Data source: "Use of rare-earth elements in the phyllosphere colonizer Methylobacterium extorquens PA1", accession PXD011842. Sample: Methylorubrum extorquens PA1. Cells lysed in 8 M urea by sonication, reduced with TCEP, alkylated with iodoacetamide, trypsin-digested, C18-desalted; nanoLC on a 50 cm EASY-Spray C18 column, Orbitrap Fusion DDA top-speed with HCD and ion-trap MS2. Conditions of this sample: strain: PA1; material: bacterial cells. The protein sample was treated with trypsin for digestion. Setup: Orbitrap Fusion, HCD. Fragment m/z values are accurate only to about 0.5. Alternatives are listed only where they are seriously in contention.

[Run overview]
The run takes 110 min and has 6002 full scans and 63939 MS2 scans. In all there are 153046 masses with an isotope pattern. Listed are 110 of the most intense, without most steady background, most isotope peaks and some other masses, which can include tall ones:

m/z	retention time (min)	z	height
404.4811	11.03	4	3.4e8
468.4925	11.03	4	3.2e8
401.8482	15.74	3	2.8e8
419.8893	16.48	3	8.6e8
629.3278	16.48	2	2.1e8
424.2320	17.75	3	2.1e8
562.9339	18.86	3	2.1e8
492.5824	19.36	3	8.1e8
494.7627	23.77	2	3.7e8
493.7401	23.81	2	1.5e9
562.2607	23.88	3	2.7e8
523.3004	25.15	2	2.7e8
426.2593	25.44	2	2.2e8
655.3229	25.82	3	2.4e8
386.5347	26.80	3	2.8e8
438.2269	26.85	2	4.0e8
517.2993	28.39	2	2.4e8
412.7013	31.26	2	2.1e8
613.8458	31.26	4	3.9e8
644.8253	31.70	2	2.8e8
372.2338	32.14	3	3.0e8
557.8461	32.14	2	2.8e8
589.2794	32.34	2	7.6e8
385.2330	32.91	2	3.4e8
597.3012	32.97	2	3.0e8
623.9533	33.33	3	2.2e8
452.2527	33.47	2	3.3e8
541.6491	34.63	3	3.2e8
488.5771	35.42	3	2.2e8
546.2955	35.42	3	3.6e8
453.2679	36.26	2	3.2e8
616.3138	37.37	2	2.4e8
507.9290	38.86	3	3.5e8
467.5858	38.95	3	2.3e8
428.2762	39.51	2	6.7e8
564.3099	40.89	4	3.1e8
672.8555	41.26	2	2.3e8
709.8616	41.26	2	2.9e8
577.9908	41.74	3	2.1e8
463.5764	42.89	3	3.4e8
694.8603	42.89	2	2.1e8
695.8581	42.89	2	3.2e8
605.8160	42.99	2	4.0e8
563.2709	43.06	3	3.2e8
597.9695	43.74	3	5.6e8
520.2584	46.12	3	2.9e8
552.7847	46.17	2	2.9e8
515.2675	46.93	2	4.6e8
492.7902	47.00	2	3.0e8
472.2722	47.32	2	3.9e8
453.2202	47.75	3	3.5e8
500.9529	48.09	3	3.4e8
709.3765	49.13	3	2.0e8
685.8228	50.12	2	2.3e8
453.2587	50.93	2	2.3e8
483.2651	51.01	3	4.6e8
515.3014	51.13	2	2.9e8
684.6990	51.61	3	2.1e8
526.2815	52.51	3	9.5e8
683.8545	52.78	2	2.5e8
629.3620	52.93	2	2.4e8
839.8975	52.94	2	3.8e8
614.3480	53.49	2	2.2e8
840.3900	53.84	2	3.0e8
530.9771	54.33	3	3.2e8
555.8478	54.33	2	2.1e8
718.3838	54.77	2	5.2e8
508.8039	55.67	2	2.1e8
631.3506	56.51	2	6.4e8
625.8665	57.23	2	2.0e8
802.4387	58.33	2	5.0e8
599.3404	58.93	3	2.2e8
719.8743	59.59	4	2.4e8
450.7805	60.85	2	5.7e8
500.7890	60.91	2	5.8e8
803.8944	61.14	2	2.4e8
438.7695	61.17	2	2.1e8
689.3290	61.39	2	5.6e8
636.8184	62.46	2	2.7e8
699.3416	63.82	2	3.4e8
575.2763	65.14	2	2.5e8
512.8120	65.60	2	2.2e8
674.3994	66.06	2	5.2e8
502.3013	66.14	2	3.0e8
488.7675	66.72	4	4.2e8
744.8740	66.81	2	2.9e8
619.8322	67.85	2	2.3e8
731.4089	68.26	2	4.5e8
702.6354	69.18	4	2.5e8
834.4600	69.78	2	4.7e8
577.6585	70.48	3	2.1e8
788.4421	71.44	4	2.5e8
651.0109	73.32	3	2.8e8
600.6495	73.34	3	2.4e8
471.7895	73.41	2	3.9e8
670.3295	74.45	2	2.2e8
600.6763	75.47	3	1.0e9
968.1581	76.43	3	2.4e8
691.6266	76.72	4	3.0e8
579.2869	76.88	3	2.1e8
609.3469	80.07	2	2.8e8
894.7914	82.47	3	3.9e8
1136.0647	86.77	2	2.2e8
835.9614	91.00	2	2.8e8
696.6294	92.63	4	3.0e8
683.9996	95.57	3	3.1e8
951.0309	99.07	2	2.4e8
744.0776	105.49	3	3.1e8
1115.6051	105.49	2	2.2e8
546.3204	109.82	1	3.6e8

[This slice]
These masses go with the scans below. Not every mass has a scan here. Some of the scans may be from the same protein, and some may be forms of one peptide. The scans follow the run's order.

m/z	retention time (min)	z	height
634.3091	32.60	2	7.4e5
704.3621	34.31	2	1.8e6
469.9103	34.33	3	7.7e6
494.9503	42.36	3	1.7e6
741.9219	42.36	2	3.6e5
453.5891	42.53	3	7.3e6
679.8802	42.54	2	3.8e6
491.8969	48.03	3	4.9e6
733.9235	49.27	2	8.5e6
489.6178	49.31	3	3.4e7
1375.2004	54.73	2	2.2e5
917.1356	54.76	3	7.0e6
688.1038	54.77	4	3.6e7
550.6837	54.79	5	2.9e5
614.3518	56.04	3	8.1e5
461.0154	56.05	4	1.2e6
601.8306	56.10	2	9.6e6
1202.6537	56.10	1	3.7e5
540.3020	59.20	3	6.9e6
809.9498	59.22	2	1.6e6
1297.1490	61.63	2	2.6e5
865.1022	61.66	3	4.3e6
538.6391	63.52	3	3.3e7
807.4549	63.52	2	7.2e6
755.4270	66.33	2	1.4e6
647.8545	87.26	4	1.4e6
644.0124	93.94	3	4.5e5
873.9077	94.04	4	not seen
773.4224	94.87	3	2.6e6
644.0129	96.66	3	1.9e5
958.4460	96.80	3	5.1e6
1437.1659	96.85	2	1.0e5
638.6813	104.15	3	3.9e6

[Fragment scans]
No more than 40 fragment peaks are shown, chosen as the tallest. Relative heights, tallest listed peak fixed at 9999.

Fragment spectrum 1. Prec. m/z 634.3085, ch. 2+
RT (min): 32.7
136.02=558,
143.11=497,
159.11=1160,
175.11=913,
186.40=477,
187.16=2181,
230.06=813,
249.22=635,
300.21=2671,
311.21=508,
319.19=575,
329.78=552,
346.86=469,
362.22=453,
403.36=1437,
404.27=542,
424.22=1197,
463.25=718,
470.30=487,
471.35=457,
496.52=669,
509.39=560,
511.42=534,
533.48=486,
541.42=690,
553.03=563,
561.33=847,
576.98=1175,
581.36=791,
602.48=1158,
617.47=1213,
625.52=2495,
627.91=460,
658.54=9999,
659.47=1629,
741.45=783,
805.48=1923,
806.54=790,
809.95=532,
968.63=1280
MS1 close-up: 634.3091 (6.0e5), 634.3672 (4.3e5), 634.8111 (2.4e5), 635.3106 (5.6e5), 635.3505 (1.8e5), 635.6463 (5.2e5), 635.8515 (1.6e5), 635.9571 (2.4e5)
Peptide candidates:
1. SVLYM(ox)PGSNQR (0.99)
Fragment matches: 136.02 -> imm(Y); 159.11 -> a2; 175.11 -> y1; 187.16 -> b2; 300.21 -> b3; 329.78 -> y6^2+; 403.36 -> y7^2+; 463.25 -> b4; 541.42 -> y9^2+; 561.33 -> y5; 625.52 -> p-H2O^2+; 658.54 -> y6; 659.47 -> y6 13C; 805.48 -> y7; 806.54 -> y7 13C; 968.63 -> y8

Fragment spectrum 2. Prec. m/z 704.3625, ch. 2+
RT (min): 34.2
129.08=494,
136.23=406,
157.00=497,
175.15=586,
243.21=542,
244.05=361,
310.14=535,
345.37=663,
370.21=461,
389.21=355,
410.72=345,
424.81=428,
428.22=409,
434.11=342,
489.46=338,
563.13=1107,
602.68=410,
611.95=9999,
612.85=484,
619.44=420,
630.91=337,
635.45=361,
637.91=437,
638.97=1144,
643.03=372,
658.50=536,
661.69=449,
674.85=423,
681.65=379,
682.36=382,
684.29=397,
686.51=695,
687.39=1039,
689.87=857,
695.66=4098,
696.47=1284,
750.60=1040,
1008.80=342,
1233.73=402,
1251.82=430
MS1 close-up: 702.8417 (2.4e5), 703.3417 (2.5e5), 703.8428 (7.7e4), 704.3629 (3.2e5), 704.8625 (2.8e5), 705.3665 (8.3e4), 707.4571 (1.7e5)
Peptide candidates:
1. RSVLYMPGSNQR (0.90)
Fragment matches: 136.23 -> imm(Y); 175.15 -> y1; 619.44 -> b5; 658.50 -> y6; 695.66 -> p-H2O^2+; 750.60 -> b6; 1251.82 -> y11

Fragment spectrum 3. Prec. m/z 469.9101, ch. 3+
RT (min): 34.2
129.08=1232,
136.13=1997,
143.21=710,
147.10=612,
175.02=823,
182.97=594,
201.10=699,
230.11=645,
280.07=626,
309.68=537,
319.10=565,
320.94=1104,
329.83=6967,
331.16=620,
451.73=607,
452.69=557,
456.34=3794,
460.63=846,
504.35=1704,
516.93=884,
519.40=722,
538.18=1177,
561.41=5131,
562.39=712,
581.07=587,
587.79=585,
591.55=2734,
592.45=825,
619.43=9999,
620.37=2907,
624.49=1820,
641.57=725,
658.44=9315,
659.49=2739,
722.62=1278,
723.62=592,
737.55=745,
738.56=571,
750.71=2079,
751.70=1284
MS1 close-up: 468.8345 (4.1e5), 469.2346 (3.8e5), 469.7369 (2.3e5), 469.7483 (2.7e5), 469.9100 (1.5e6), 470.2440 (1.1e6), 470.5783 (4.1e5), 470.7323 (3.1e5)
Relative to scan 1, the neutral mass is about 140.11 Da heavier. Shared peaks include that scan's y5, y6 and y6^2+.
Peptide candidates:
1. RSVLYMPGSNQR (0.99)
Fragment matches: 136.13 -> imm(Y); 320.94 -> y6-H2O^2+; 329.83 -> y6^2+; 456.34 -> b4; 504.35 -> y4; 561.41 -> y5; 562.39 -> y5 13C; 591.55 -> a5; 619.43 -> b5; 620.37 -> b5 13C; 658.44 -> y6; 659.49 -> y6 13C

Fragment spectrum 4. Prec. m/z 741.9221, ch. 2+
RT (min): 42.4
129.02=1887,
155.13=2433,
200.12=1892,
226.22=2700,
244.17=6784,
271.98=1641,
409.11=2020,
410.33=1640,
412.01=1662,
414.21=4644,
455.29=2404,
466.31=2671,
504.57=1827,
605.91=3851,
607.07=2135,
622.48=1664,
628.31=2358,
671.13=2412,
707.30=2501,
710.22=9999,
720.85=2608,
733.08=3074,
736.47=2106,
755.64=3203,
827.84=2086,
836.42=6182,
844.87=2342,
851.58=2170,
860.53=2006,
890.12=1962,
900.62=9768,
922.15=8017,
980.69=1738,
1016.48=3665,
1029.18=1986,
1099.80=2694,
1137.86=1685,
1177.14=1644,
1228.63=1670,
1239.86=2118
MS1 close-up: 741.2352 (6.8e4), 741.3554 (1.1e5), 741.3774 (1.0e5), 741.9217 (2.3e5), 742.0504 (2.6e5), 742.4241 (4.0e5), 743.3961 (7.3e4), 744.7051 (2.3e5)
Peptide candidates:
1. AAIQAKPDAILM(ox)PK (0.90)
Fragment matches: 226.22 -> y2-H2O; 244.17 -> y2; 455.29 -> b5; 504.57 -> y4; 671.13 -> y12^2+; 733.08 -> p-H2O^2+; 900.62 -> y8; 1099.80 -> y10; 1239.86 -> b12

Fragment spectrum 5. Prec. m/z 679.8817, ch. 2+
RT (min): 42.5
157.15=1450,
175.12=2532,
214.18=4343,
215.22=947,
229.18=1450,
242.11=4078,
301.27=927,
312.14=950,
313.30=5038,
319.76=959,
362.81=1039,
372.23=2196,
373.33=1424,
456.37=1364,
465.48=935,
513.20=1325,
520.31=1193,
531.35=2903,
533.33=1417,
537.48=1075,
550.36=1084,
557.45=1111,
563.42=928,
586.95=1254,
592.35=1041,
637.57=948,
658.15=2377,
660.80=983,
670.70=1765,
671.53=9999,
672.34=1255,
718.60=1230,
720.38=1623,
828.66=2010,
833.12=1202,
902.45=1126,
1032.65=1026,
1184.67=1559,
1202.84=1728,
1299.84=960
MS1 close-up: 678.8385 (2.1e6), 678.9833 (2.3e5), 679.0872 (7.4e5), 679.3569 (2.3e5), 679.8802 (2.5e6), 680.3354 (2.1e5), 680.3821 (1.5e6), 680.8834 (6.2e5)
Peptide candidates:
1. RAVVWSETIAAR (0.98)
Fragment matches: 157.15 -> y1-H2O; 175.12 -> y1; 229.18 -> y2-NH3; 465.48 -> b8^2+; 531.35 -> y5; 557.45 -> b10^2+ or y10-H2O^2+; 670.70 -> p-H2O^2+; 1032.65 -> y9; 1184.67 -> b11

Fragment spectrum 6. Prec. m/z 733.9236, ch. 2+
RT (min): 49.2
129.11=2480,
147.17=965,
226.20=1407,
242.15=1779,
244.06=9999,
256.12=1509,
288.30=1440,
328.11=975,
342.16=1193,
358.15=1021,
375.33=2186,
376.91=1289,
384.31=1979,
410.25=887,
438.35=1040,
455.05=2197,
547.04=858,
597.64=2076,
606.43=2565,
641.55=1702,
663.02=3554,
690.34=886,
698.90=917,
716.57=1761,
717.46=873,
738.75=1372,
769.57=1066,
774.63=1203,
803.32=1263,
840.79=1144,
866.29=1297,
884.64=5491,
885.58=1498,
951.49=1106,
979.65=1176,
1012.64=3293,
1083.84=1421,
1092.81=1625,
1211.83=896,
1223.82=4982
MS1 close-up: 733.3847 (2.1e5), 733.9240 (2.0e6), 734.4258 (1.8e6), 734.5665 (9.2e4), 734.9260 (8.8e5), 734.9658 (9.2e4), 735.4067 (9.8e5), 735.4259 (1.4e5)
Relative to scan 4, the neutral mass is about 16.00 Da lighter. Shared peaks include scan 4's y2. Shifted by that mass, divided by the ion's charge: that scan's b12 to 1223.82, y8 to 884.64, y10 to 1083.84, y12^2+ to 663.02.
Peptide candidates:
1. AAIQAKPDAILMPK (0.99)
Fragment matches: 129.11 -> y1-H2O; 147.17 -> y1; 226.20 -> y2-H2O; 244.06 -> y2; 256.12 -> b3; 375.33 -> y3; 384.31 -> b4; 438.35 -> b5-NH3; 547.04 -> b11^2+; 597.64 -> y11-H2O^2+; 606.43 -> y11^2+; 663.02 -> y12^2+; 769.57 -> y7-H2O; 884.64 -> y8; 885.58 -> y8 13C; 979.65 -> b10; 1012.64 -> y9; 1083.84 -> y10; 1092.81 -> b11; 1211.83 -> y11; 1223.82 -> b12

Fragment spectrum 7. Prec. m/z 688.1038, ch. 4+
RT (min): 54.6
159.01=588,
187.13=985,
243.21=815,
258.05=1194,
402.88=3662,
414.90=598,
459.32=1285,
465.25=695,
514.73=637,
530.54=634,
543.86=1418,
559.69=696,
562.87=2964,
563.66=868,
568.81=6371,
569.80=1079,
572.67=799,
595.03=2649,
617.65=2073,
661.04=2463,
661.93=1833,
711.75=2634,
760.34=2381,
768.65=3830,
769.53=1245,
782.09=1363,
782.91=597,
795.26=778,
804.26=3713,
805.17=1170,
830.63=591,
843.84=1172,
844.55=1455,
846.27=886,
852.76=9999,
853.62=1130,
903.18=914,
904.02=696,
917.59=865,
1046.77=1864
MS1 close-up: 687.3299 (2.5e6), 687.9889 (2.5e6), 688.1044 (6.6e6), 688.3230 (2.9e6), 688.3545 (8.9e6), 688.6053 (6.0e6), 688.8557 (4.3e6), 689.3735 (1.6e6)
Peptide candidates:
1. TLIHPNQLEPANTSFAPTEEEVRR (0.90)
Fragment matches: 187.13 -> a2; 402.88 -> b7^2+; 459.32 -> b8^2+; 465.25 -> b4; 543.86 -> y9^2+; 568.81 -> y15^3+; 572.67 -> b10^2+; 617.65 -> y10^2+; 661.04 -> y11^2+; 711.75 -> y12^2+; 768.65 -> y13^2+; 804.26 -> y14^2+ or b7; 852.76 -> y15^2+; 917.59 -> b8; 1046.77 -> b9

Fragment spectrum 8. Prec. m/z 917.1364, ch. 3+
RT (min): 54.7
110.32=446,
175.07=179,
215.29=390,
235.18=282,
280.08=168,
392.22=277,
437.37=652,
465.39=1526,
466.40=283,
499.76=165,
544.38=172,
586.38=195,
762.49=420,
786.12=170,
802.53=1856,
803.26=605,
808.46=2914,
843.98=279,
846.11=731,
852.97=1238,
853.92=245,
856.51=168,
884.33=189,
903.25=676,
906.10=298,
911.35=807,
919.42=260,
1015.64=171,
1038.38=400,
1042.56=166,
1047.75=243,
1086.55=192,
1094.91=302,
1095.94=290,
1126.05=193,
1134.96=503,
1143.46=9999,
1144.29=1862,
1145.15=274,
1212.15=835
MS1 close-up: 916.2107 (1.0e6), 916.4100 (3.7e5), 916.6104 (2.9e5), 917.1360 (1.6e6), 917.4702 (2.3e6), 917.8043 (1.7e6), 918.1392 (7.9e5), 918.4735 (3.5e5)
Peptide candidates:
1. TLIHPNQLEPANTSFAPTEEEVRR (0.90)
Fragment matches: 110.32 -> imm(H); 215.29 -> b2; 437.37 -> a4; 465.39 -> b4; 466.40 -> b4 13C; 762.49 -> y20^3+; 802.53 -> y21-H2O^3+ or y21-NH3^3+; 808.46 -> y21^3+; 846.11 -> y22^3+; 911.35 -> p-H2O^3+; 1015.64 -> y8; 1094.91 -> y19^2+; 1143.46 -> y20^2+

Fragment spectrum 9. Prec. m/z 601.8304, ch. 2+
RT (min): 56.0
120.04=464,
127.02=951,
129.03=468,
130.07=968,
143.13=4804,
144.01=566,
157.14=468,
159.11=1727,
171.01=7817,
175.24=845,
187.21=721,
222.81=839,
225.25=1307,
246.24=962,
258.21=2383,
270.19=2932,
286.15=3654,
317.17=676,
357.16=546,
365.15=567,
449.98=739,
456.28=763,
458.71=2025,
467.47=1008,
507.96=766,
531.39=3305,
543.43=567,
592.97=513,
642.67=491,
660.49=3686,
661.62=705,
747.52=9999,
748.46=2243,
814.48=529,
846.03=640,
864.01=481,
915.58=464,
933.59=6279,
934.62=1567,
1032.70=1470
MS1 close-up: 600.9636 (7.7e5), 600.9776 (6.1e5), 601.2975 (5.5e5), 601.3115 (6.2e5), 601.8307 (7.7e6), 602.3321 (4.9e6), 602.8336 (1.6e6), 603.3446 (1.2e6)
Relative to scan 5, this peptide measures about 156.10 Da lighter. Recurring here: that scan's y1, y5 and y9.
Peptide candidates:
1. AVVWSETIAAR (0.99)
Fragment matches: 143.13 -> a2; 157.14 -> y1-H2O; 159.11 -> imm(W); 171.01 -> b2; 175.24 -> y1; 246.24 -> y2; 270.19 -> b3; 317.17 -> y3; 456.28 -> b4; 467.47 -> y8^2+; 507.96 -> y9-H2O^2+; 531.39 -> y5; 543.43 -> b5; 592.97 -> p-H2O^2+; 660.49 -> y6; 661.62 -> y6 13C; 747.52 -> y7; 748.46 -> y7 13C; 915.58 -> y8-H2O; 933.59 -> y8; 934.62 -> y8 13C; 1032.70 -> y9

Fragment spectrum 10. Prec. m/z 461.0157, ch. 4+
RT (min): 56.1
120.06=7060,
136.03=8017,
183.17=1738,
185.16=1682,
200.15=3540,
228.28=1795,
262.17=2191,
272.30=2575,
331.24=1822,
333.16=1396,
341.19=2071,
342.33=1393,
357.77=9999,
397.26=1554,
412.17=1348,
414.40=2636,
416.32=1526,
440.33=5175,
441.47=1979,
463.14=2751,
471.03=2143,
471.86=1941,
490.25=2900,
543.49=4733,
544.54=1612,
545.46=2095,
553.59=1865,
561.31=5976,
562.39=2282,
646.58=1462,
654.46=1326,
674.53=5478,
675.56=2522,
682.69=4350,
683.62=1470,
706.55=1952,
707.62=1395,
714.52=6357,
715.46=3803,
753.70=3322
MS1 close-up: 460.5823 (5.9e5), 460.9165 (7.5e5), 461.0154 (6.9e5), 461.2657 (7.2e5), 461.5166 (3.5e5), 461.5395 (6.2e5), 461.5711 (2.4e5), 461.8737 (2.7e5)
Peptide candidates:
1. ARLVIEAFNLPENAKR (0.99)
Fragment matches: 120.06 -> imm(F); 200.15 -> a2; 228.28 -> b2; 341.19 -> b3; 357.77 -> y6^2+ or y9-H2O^3+; 414.40 -> y7^2+; 440.33 -> b4; 441.47 -> b4 13C; 553.59 -> b5; 682.69 -> b6; 683.62 -> b6 13C; 714.52 -> y6; 715.46 -> y6 13C; 753.70 -> b7

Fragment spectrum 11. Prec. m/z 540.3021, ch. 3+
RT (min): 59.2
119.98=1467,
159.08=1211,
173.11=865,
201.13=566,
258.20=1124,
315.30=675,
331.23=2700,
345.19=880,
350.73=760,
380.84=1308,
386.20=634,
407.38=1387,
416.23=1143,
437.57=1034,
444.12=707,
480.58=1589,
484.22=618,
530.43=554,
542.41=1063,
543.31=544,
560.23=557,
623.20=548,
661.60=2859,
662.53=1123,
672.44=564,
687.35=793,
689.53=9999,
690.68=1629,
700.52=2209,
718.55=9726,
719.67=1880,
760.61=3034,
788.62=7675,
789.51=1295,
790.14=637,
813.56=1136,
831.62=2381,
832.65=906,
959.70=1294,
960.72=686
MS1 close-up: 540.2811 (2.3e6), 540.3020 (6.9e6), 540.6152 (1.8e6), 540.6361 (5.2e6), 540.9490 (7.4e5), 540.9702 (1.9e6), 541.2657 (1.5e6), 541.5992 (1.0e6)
Peptide candidates:
1. NRLTGFVLGTNDLAK (0.99)
Fragment matches: 331.23 -> y3 or y6^2+; 345.19 -> b6^2+; 350.73 -> y7-H2O^2+; 407.38 -> y8-H2O^2+; 416.23 -> y8^2+; 542.41 -> b5; 661.60 -> y6 or a6; 672.44 -> b6-NH3; 689.53 -> b6; 690.68 -> b6 13C; 700.52 -> y7-H2O; 718.55 -> y7; 719.67 -> y7 13C; 788.62 -> b7; 789.51 -> b7 13C; 813.56 -> y8-H2O; 831.62 -> y8; 832.65 -> y8 13C

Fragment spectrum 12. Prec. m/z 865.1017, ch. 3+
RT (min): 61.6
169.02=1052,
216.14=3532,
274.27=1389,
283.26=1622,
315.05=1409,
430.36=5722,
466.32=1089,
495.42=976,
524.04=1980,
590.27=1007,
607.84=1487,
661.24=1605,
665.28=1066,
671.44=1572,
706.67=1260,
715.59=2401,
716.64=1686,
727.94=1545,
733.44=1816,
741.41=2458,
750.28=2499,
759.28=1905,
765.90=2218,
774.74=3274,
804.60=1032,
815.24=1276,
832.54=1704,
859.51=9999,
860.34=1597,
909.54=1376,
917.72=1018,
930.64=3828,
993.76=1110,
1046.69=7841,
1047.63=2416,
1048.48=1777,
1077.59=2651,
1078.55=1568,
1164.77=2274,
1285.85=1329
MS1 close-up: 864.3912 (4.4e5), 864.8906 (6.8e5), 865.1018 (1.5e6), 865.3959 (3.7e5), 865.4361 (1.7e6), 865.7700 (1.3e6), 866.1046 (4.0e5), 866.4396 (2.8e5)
Compared with scan 7, this peptide measures about 156.10 Da lighter. The peaks in common include scan 7's b8 and b9. Shifted by that mass, divided by the ion's charge: that scan's y15^2+ to 774.74 (y14^2+ here).
Peptide candidates:
1. TLIHPNQLEPANTSFAPTEEEVR (0.99)
Fragment matches: 274.27 -> y2; 430.36 -> y7^2+; 524.04 -> b9^2+; 607.84 -> b11^2+; 661.24 -> y5; 665.28 -> b12^2+; 706.67 -> b13-H2O^2+; 715.59 -> b13^2+; 759.28 -> b14^2+; 774.74 -> y14^2+; 804.60 -> b7; 832.54 -> b15^2+; 859.51 -> y7; 860.34 -> y7 13C; 917.72 -> b8; 930.64 -> y8; 1046.69 -> b9; 1047.63 -> b9 13C; 1077.59 -> y9; 1078.55 -> y9 13C; 1164.77 -> y10

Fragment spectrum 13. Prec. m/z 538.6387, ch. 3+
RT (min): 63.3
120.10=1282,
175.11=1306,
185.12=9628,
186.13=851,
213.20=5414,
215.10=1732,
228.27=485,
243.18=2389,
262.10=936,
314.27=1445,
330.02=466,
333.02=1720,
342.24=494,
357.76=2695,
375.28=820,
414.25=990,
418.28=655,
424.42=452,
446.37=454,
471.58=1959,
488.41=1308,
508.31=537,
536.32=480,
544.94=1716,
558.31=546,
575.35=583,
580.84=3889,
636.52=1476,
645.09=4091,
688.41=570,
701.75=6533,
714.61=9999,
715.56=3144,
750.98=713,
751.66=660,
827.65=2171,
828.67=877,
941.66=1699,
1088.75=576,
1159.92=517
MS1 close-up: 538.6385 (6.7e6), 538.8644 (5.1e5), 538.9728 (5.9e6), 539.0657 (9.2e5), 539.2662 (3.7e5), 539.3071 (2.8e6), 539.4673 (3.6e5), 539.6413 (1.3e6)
Relative to scan 10, the neutral mass is about 227.14 Da lighter. Shared peaks include scan 10's y6 and y7^2+. Shifted by that mass: scan 10's b4 to 213.20 (b2 here).
Peptide candidates:
1. LVIEAFNLPENAKR (0.99)
Fragment matches: 120.10 -> imm(F); 175.11 -> y1; 185.12 -> a2; 213.20 -> b2; 228.27 -> b4^2+; 357.76 -> y6^2+ or y9-H2O^3+; 414.25 -> y7^2+; 471.58 -> y8^2+; 488.41 -> y4; 508.31 -> b5-H2O; 544.94 -> y9^2+; 645.09 -> y11^2+; 701.75 -> y12^2+; 714.61 -> y6; 715.56 -> y6 13C; 750.98 -> y13^2+; 827.65 -> y7; 828.67 -> y7 13C; 941.66 -> y8; 1088.75 -> y9; 1159.92 -> y10

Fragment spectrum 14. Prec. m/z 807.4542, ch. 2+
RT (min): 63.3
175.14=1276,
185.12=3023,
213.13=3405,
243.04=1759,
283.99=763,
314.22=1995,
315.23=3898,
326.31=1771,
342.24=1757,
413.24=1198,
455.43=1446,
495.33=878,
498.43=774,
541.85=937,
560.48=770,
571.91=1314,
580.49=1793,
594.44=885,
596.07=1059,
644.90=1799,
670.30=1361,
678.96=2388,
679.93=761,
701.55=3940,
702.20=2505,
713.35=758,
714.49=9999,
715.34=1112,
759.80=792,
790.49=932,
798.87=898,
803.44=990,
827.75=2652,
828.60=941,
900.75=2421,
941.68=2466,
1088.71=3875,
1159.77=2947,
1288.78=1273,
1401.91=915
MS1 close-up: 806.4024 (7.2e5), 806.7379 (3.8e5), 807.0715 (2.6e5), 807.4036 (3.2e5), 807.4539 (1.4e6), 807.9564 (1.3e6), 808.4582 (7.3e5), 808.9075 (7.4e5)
The same neutral mass as scan 13, at another charge and at about the same time. Shared peaks include that scan's y1, y6, y7, y8, y9, y10, y11^2+ and y12^2+.
Peptide candidates:
1. LVIEAFNLPENAKR (0.99)
Fragment matches: 175.14 -> y1; 185.12 -> a2; 213.13 -> b2; 326.31 -> b3; 455.43 -> b4; 498.43 -> a5; 580.49 -> y10^2+; 644.90 -> y11^2+; 701.55 -> y12^2+; 714.49 -> y6; 715.34 -> y6 13C; 798.87 -> p-H2O^2+; 827.75 -> y7; 828.60 -> y7 13C; 900.75 -> b8; 941.68 -> y8; 1088.71 -> y9; 1159.77 -> y10; 1288.78 -> y11; 1401.91 -> y12

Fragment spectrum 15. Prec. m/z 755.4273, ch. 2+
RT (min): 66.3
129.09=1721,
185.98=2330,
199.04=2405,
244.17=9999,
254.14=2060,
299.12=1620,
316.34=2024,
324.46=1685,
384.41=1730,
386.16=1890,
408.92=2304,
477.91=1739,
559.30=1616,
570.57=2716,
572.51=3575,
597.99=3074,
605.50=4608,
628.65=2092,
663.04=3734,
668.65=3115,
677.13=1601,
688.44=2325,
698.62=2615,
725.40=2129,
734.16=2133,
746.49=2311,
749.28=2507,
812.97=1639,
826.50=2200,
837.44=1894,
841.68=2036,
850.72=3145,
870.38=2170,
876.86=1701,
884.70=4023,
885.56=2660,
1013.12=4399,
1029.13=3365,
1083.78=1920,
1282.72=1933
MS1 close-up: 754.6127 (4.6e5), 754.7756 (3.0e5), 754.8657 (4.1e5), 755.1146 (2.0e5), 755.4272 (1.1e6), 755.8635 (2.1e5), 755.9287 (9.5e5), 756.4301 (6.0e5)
Peptide candidates:
1. (carb)-AAIQAKPDAILMPK (0.35)
Fragment matches: 129.09 -> y1-H2O; 185.98 -> b2; 244.17 -> y2; 299.12 -> b3; 663.04 -> y12^2+; 698.62 -> y13^2+; 746.49 -> p-H2O^2+; 884.70 -> y8; 885.56 -> y8 13C; 1083.78 -> y10

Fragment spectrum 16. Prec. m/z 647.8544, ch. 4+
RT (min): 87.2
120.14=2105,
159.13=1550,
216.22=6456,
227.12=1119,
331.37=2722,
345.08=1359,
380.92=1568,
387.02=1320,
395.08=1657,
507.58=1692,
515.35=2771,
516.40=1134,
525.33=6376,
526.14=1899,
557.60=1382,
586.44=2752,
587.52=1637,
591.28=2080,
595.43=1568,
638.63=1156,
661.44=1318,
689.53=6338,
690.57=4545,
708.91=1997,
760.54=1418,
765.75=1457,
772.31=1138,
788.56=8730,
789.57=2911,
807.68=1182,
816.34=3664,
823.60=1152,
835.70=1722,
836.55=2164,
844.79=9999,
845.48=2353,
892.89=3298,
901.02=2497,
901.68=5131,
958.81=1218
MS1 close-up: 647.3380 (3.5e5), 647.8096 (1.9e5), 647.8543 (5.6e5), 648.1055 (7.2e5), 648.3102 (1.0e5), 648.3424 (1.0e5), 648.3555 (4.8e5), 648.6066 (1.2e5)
Compared with scan 11, the neutral mass is about 969.50 Da heavier. Shared peaks include that scan's b6 and b7. Shifted by that mass, divided by the ion's charge: scan 11's y8^2+ to 901.02 (y16^2+ here).
Peptide candidates:
1. NRLTGFVLGTNDLAKDTWAQLVR (0.90)
Fragment matches: 120.14 -> imm(F); 159.13 -> imm(W); 395.08 -> b7^2+; 515.35 -> y4; 516.40 -> y4 13C; 525.33 -> b5-NH3; 526.14 -> b5-NH3 13C; 586.44 -> y5; 661.44 -> a6; 689.53 -> b6; 760.54 -> a7; 765.75 -> y13^2+; 788.56 -> b7; 789.57 -> b7 13C; 816.34 -> y14^2+; 835.70 -> y15-H2O^2+; 844.79 -> y15^2+; 901.02 -> y16^2+; 958.81 -> b9

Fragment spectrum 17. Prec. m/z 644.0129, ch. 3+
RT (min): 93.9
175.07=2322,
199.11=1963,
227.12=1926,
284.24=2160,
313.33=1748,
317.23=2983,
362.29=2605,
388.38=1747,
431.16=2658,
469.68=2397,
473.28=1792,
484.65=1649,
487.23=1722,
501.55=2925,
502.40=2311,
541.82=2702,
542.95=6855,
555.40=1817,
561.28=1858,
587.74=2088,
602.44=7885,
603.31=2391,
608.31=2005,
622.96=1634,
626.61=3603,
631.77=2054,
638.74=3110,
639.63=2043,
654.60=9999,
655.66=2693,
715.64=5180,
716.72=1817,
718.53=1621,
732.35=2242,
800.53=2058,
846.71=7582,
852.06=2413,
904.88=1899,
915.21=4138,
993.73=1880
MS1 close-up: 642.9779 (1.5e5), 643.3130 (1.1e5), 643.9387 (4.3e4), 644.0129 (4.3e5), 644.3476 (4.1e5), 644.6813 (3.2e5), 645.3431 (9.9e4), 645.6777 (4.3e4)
Peptide candidates:
1. GRVPMLPWM(ox)MLTLAAAR (0.95)
Fragment matches: 175.07 -> y1; 313.33 -> b3; 317.23 -> y3; 388.38 -> y4; 469.68 -> b8^2+; 501.55 -> y5; 542.95 -> b9^2+; 602.44 -> y6; 603.31 -> y6 13C; 608.31 -> b10^2+; 654.60 -> b6; 655.66 -> b6 13C; 715.64 -> y7; 716.72 -> y7 13C; 846.71 -> y8; 993.73 -> y9

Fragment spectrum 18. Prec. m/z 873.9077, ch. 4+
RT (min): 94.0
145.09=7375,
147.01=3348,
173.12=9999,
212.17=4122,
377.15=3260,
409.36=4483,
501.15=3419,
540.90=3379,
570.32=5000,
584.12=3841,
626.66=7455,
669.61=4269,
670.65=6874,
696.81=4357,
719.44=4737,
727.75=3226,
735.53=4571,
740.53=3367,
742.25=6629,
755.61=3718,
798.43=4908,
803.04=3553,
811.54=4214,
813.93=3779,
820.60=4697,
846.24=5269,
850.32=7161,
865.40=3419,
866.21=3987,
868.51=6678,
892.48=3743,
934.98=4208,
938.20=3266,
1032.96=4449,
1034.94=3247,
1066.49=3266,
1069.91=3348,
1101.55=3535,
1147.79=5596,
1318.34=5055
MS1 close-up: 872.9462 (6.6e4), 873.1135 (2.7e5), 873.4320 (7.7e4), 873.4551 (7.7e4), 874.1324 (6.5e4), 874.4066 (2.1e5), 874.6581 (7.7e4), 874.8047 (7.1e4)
Peptide candidates: unassigned

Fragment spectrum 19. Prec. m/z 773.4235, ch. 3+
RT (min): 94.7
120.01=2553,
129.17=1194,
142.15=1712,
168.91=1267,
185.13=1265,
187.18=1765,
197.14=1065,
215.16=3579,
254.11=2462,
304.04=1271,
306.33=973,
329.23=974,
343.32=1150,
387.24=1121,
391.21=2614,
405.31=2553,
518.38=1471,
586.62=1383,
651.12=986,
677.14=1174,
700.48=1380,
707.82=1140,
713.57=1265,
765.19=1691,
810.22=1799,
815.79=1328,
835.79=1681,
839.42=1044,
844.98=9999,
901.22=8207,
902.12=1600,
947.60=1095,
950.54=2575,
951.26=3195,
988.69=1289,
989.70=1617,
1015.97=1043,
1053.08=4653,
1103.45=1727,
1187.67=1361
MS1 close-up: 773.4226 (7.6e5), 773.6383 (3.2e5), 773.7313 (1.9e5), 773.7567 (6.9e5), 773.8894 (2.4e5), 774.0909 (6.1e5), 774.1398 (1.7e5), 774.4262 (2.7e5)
Peptide candidates:
1. LTGFVLGTNDLAKDTWAQLVR (0.99)
Fragment matches: 120.01 -> imm(F); 187.18 -> a2; 197.14 -> b2-H2O; 215.16 -> b2; 518.38 -> b5; 651.12 -> y11^2+; 765.19 -> b15-H2O^2+ or y13^2+; 901.22 -> y16^2+; 950.54 -> y17^2+; 988.69 -> y8; 1103.45 -> y20^2+; 1187.67 -> y10

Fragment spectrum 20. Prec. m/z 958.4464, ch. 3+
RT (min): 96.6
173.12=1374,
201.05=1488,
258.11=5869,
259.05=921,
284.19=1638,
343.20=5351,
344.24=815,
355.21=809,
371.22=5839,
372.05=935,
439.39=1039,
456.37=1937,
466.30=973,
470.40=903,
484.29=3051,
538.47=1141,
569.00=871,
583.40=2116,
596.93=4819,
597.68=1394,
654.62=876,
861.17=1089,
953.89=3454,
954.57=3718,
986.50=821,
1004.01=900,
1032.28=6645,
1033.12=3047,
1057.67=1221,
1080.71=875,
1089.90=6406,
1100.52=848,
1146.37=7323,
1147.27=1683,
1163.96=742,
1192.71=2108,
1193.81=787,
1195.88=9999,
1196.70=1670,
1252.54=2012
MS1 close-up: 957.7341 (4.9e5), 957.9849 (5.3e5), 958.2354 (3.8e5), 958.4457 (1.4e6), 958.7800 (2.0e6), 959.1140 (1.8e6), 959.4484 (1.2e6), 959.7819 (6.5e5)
Peptide candidates:
1. AEGLIVLDGVWNDIADPEGC(cam)REEC(cam)R (0.90)
Fragment matches: 173.12 -> a2; 201.05 -> b2; 258.11 -> b3; 343.20 -> a4; 371.22 -> b4; 372.05 -> b4 13C; 456.37 -> a5; 466.30 -> b5-H2O; 484.29 -> b5; 583.40 -> b6; 596.93 -> y9^2+; 654.62 -> y10^2+; 861.17 -> y14^2+; 953.89 -> y15^2+; 954.57 -> b18^2+; 1032.28 -> y17^2+; 1080.71 -> y18-H2O^2+; 1089.90 -> y18^2+; 1146.37 -> y19^2+; 1195.88 -> y20^2+; 1252.54 -> y21^2+

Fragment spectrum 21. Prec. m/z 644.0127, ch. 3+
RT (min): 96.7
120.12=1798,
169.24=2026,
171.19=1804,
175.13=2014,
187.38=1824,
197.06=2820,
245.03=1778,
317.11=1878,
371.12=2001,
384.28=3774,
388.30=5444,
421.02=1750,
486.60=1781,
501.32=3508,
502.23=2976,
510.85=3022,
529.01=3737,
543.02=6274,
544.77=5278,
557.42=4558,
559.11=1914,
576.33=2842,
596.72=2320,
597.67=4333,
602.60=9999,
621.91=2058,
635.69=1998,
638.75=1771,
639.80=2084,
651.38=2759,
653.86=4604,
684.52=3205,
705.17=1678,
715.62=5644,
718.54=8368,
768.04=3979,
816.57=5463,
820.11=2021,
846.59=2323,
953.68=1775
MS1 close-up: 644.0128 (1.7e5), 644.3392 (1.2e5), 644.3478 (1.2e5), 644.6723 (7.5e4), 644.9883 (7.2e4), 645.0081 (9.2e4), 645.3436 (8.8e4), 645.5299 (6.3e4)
Same precursor as scan 17, but 3 min later. A modification may sit on another residue here, which would move the fragments between the two sites. The peaks in common include that scan's b9^2+, y1, y3, y4, y5, y6 and y8.
Peptide candidates:
1. GRVPM(ox)LPWMMLTLAAAR (0.95)
Fragment matches: 175.13 -> y1; 317.11 -> y3; 384.28 -> b7^2+; 388.30 -> y4; 501.32 -> y5; 543.02 -> b9^2+; 557.42 -> b5; 602.60 -> y6; 621.91 -> y11-H2O^2+; 715.62 -> y7 or b12^2+; 846.59 -> y8; 953.68 -> b8

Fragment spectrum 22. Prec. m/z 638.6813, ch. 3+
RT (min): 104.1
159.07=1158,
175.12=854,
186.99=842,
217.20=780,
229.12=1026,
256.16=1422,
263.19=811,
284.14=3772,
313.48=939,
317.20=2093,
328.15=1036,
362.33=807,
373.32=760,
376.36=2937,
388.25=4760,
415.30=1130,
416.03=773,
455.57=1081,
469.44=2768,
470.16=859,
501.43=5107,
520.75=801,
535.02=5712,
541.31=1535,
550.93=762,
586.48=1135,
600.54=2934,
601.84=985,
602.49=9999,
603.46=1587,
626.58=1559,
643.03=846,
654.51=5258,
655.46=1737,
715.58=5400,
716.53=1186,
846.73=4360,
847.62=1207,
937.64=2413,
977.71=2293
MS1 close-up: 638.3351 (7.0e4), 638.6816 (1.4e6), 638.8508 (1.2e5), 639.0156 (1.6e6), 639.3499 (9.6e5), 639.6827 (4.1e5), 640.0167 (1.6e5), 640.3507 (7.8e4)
Against scan 21, this peptide measures about 15.99 Da lighter. Shared peaks include that scan's y1, y3, y4, y5, y6 and y8. Moved by the same mass, divided by the ion's charge: scan 21's b5 to 541.31, b7^2+ to 376.36, b8 to 937.64, b9^2+ to 535.02.
Peptide candidates:
1. GRVPMLPWMMLTLAAAR (0.99)
Fragment matches: 175.12 -> y1; 317.20 -> y3; 328.15 -> b6^2+; 376.36 -> b7^2+; 388.25 -> y4; 469.44 -> b8^2+; 501.43 -> y5; 535.02 -> b9^2+; 541.31 -> b5; 600.54 -> b10^2+; 602.49 -> y6; 603.46 -> y6 13C; 654.51 -> b6; 655.46 -> b6 13C; 715.58 -> y7; 716.53 -> y7 13C; 846.73 -> y8; 847.62 -> y8 13C; 937.64 -> b8; 977.71 -> y9

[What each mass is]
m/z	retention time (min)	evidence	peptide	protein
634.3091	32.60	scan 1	SVLYM(ox)PGSNQR	CoA ester lyase (A0A1S1P2F1)
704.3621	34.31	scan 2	RSVLYMPGSNQR	CoA ester lyase (A0A1S1P2F1)
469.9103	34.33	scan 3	RSVLYMPGSNQR	CoA ester lyase (A0A1S1P2F1)
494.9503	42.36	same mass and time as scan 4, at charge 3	AAIQAKPDAILM(ox)PK	CoA ester lyase (A0A1S1P2F1)
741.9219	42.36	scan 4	AAIQAKPDAILM(ox)PK	CoA ester lyase (A0A1S1P2F1)
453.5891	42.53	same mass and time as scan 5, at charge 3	RAVVWSETIAAR	CoA ester lyase (A0A1S1P2F1)
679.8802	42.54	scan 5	RAVVWSETIAAR	CoA ester lyase (A0A1S1P2F1)
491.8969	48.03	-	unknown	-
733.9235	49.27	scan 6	AAIQAKPDAILMPK	CoA ester lyase (A0A1S1P2F1)
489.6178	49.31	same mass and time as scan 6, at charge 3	AAIQAKPDAILMPK	CoA ester lyase (A0A1S1P2F1)
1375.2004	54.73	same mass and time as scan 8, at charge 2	TLIHPNQLEPANTSFAPTEEEVRR	CoA ester lyase (A0A1S1P2F1)
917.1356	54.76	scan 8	TLIHPNQLEPANTSFAPTEEEVRR	CoA ester lyase (A0A1S1P2F1)
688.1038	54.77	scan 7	TLIHPNQLEPANTSFAPTEEEVRR	CoA ester lyase (A0A1S1P2F1)
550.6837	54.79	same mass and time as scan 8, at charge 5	TLIHPNQLEPANTSFAPTEEEVRR	CoA ester lyase (A0A1S1P2F1)
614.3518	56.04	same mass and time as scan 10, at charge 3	ARLVIEAFNLPENAKR	CoA ester lyase (A0A1S1P2F1)
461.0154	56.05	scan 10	ARLVIEAFNLPENAKR	CoA ester lyase (A0A1S1P2F1)
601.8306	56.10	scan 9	AVVWSETIAAR	CoA ester lyase (A0A1S1P2F1)
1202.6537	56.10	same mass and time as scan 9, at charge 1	AVVWSETIAAR	CoA ester lyase (A0A1S1P2F1)
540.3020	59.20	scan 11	NRLTGFVLGTNDLAK	CoA ester lyase (A0A1S1P2F1)
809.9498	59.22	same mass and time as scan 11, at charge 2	NRLTGFVLGTNDLAK	CoA ester lyase (A0A1S1P2F1)
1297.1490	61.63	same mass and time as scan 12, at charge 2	TLIHPNQLEPANTSFAPTEEEVR	CoA ester lyase (A0A1S1P2F1)
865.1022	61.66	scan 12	TLIHPNQLEPANTSFAPTEEEVR	CoA ester lyase (A0A1S1P2F1)
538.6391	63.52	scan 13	LVIEAFNLPENAKR	CoA ester lyase (A0A1S1P2F1)
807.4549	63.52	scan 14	LVIEAFNLPENAKR	CoA ester lyase (A0A1S1P2F1)
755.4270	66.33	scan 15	(carb)-AAIQAKPDAILMPK (only a guess)	CoA ester lyase (A0A1S1P2F1), if the peptide is right
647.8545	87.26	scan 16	NRLTGFVLGTNDLAKDTWAQLVR	CoA ester lyase (A0A1S1P2F1)
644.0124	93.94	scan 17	GRVPMLPWM(ox)MLTLAAAR	CoA ester lyase (A0A1S1P2F1)
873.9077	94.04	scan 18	unknown	-
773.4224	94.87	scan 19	LTGFVLGTNDLAKDTWAQLVR	CoA ester lyase (A0A1S1P2F1)
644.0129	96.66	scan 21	GRVPM(ox)LPWMMLTLAAAR	CoA ester lyase (A0A1S1P2F1)
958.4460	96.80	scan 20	AEGLIVLDGVWNDIADPEGC(cam)REEC(cam)R	CoA ester lyase (A0A1S1P2F1)
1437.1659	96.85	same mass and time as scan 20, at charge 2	AEGLIVLDGVWNDIADPEGC(cam)REEC(cam)R	CoA ester lyase (A0A1S1P2F1)
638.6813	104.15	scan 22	GRVPMLPWMMLTLAAAR	CoA ester lyase (A0A1S1P2F1)

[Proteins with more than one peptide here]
- Scans 1, 2, 3, 4, 5, 6, 7, 8, 9, 10, 11, 12, 13, 14, 16, 17, 19, 20, 21 and 22: 14 peptides of CoA ester lyase (BK022_19255, A0A1S1P2F1, Methylorubrum extorquens). These scans cover residues 8-19, 84-97, 147-211, 222-261 and 281-292 of its 296 residues. Scan 15 may belong here too.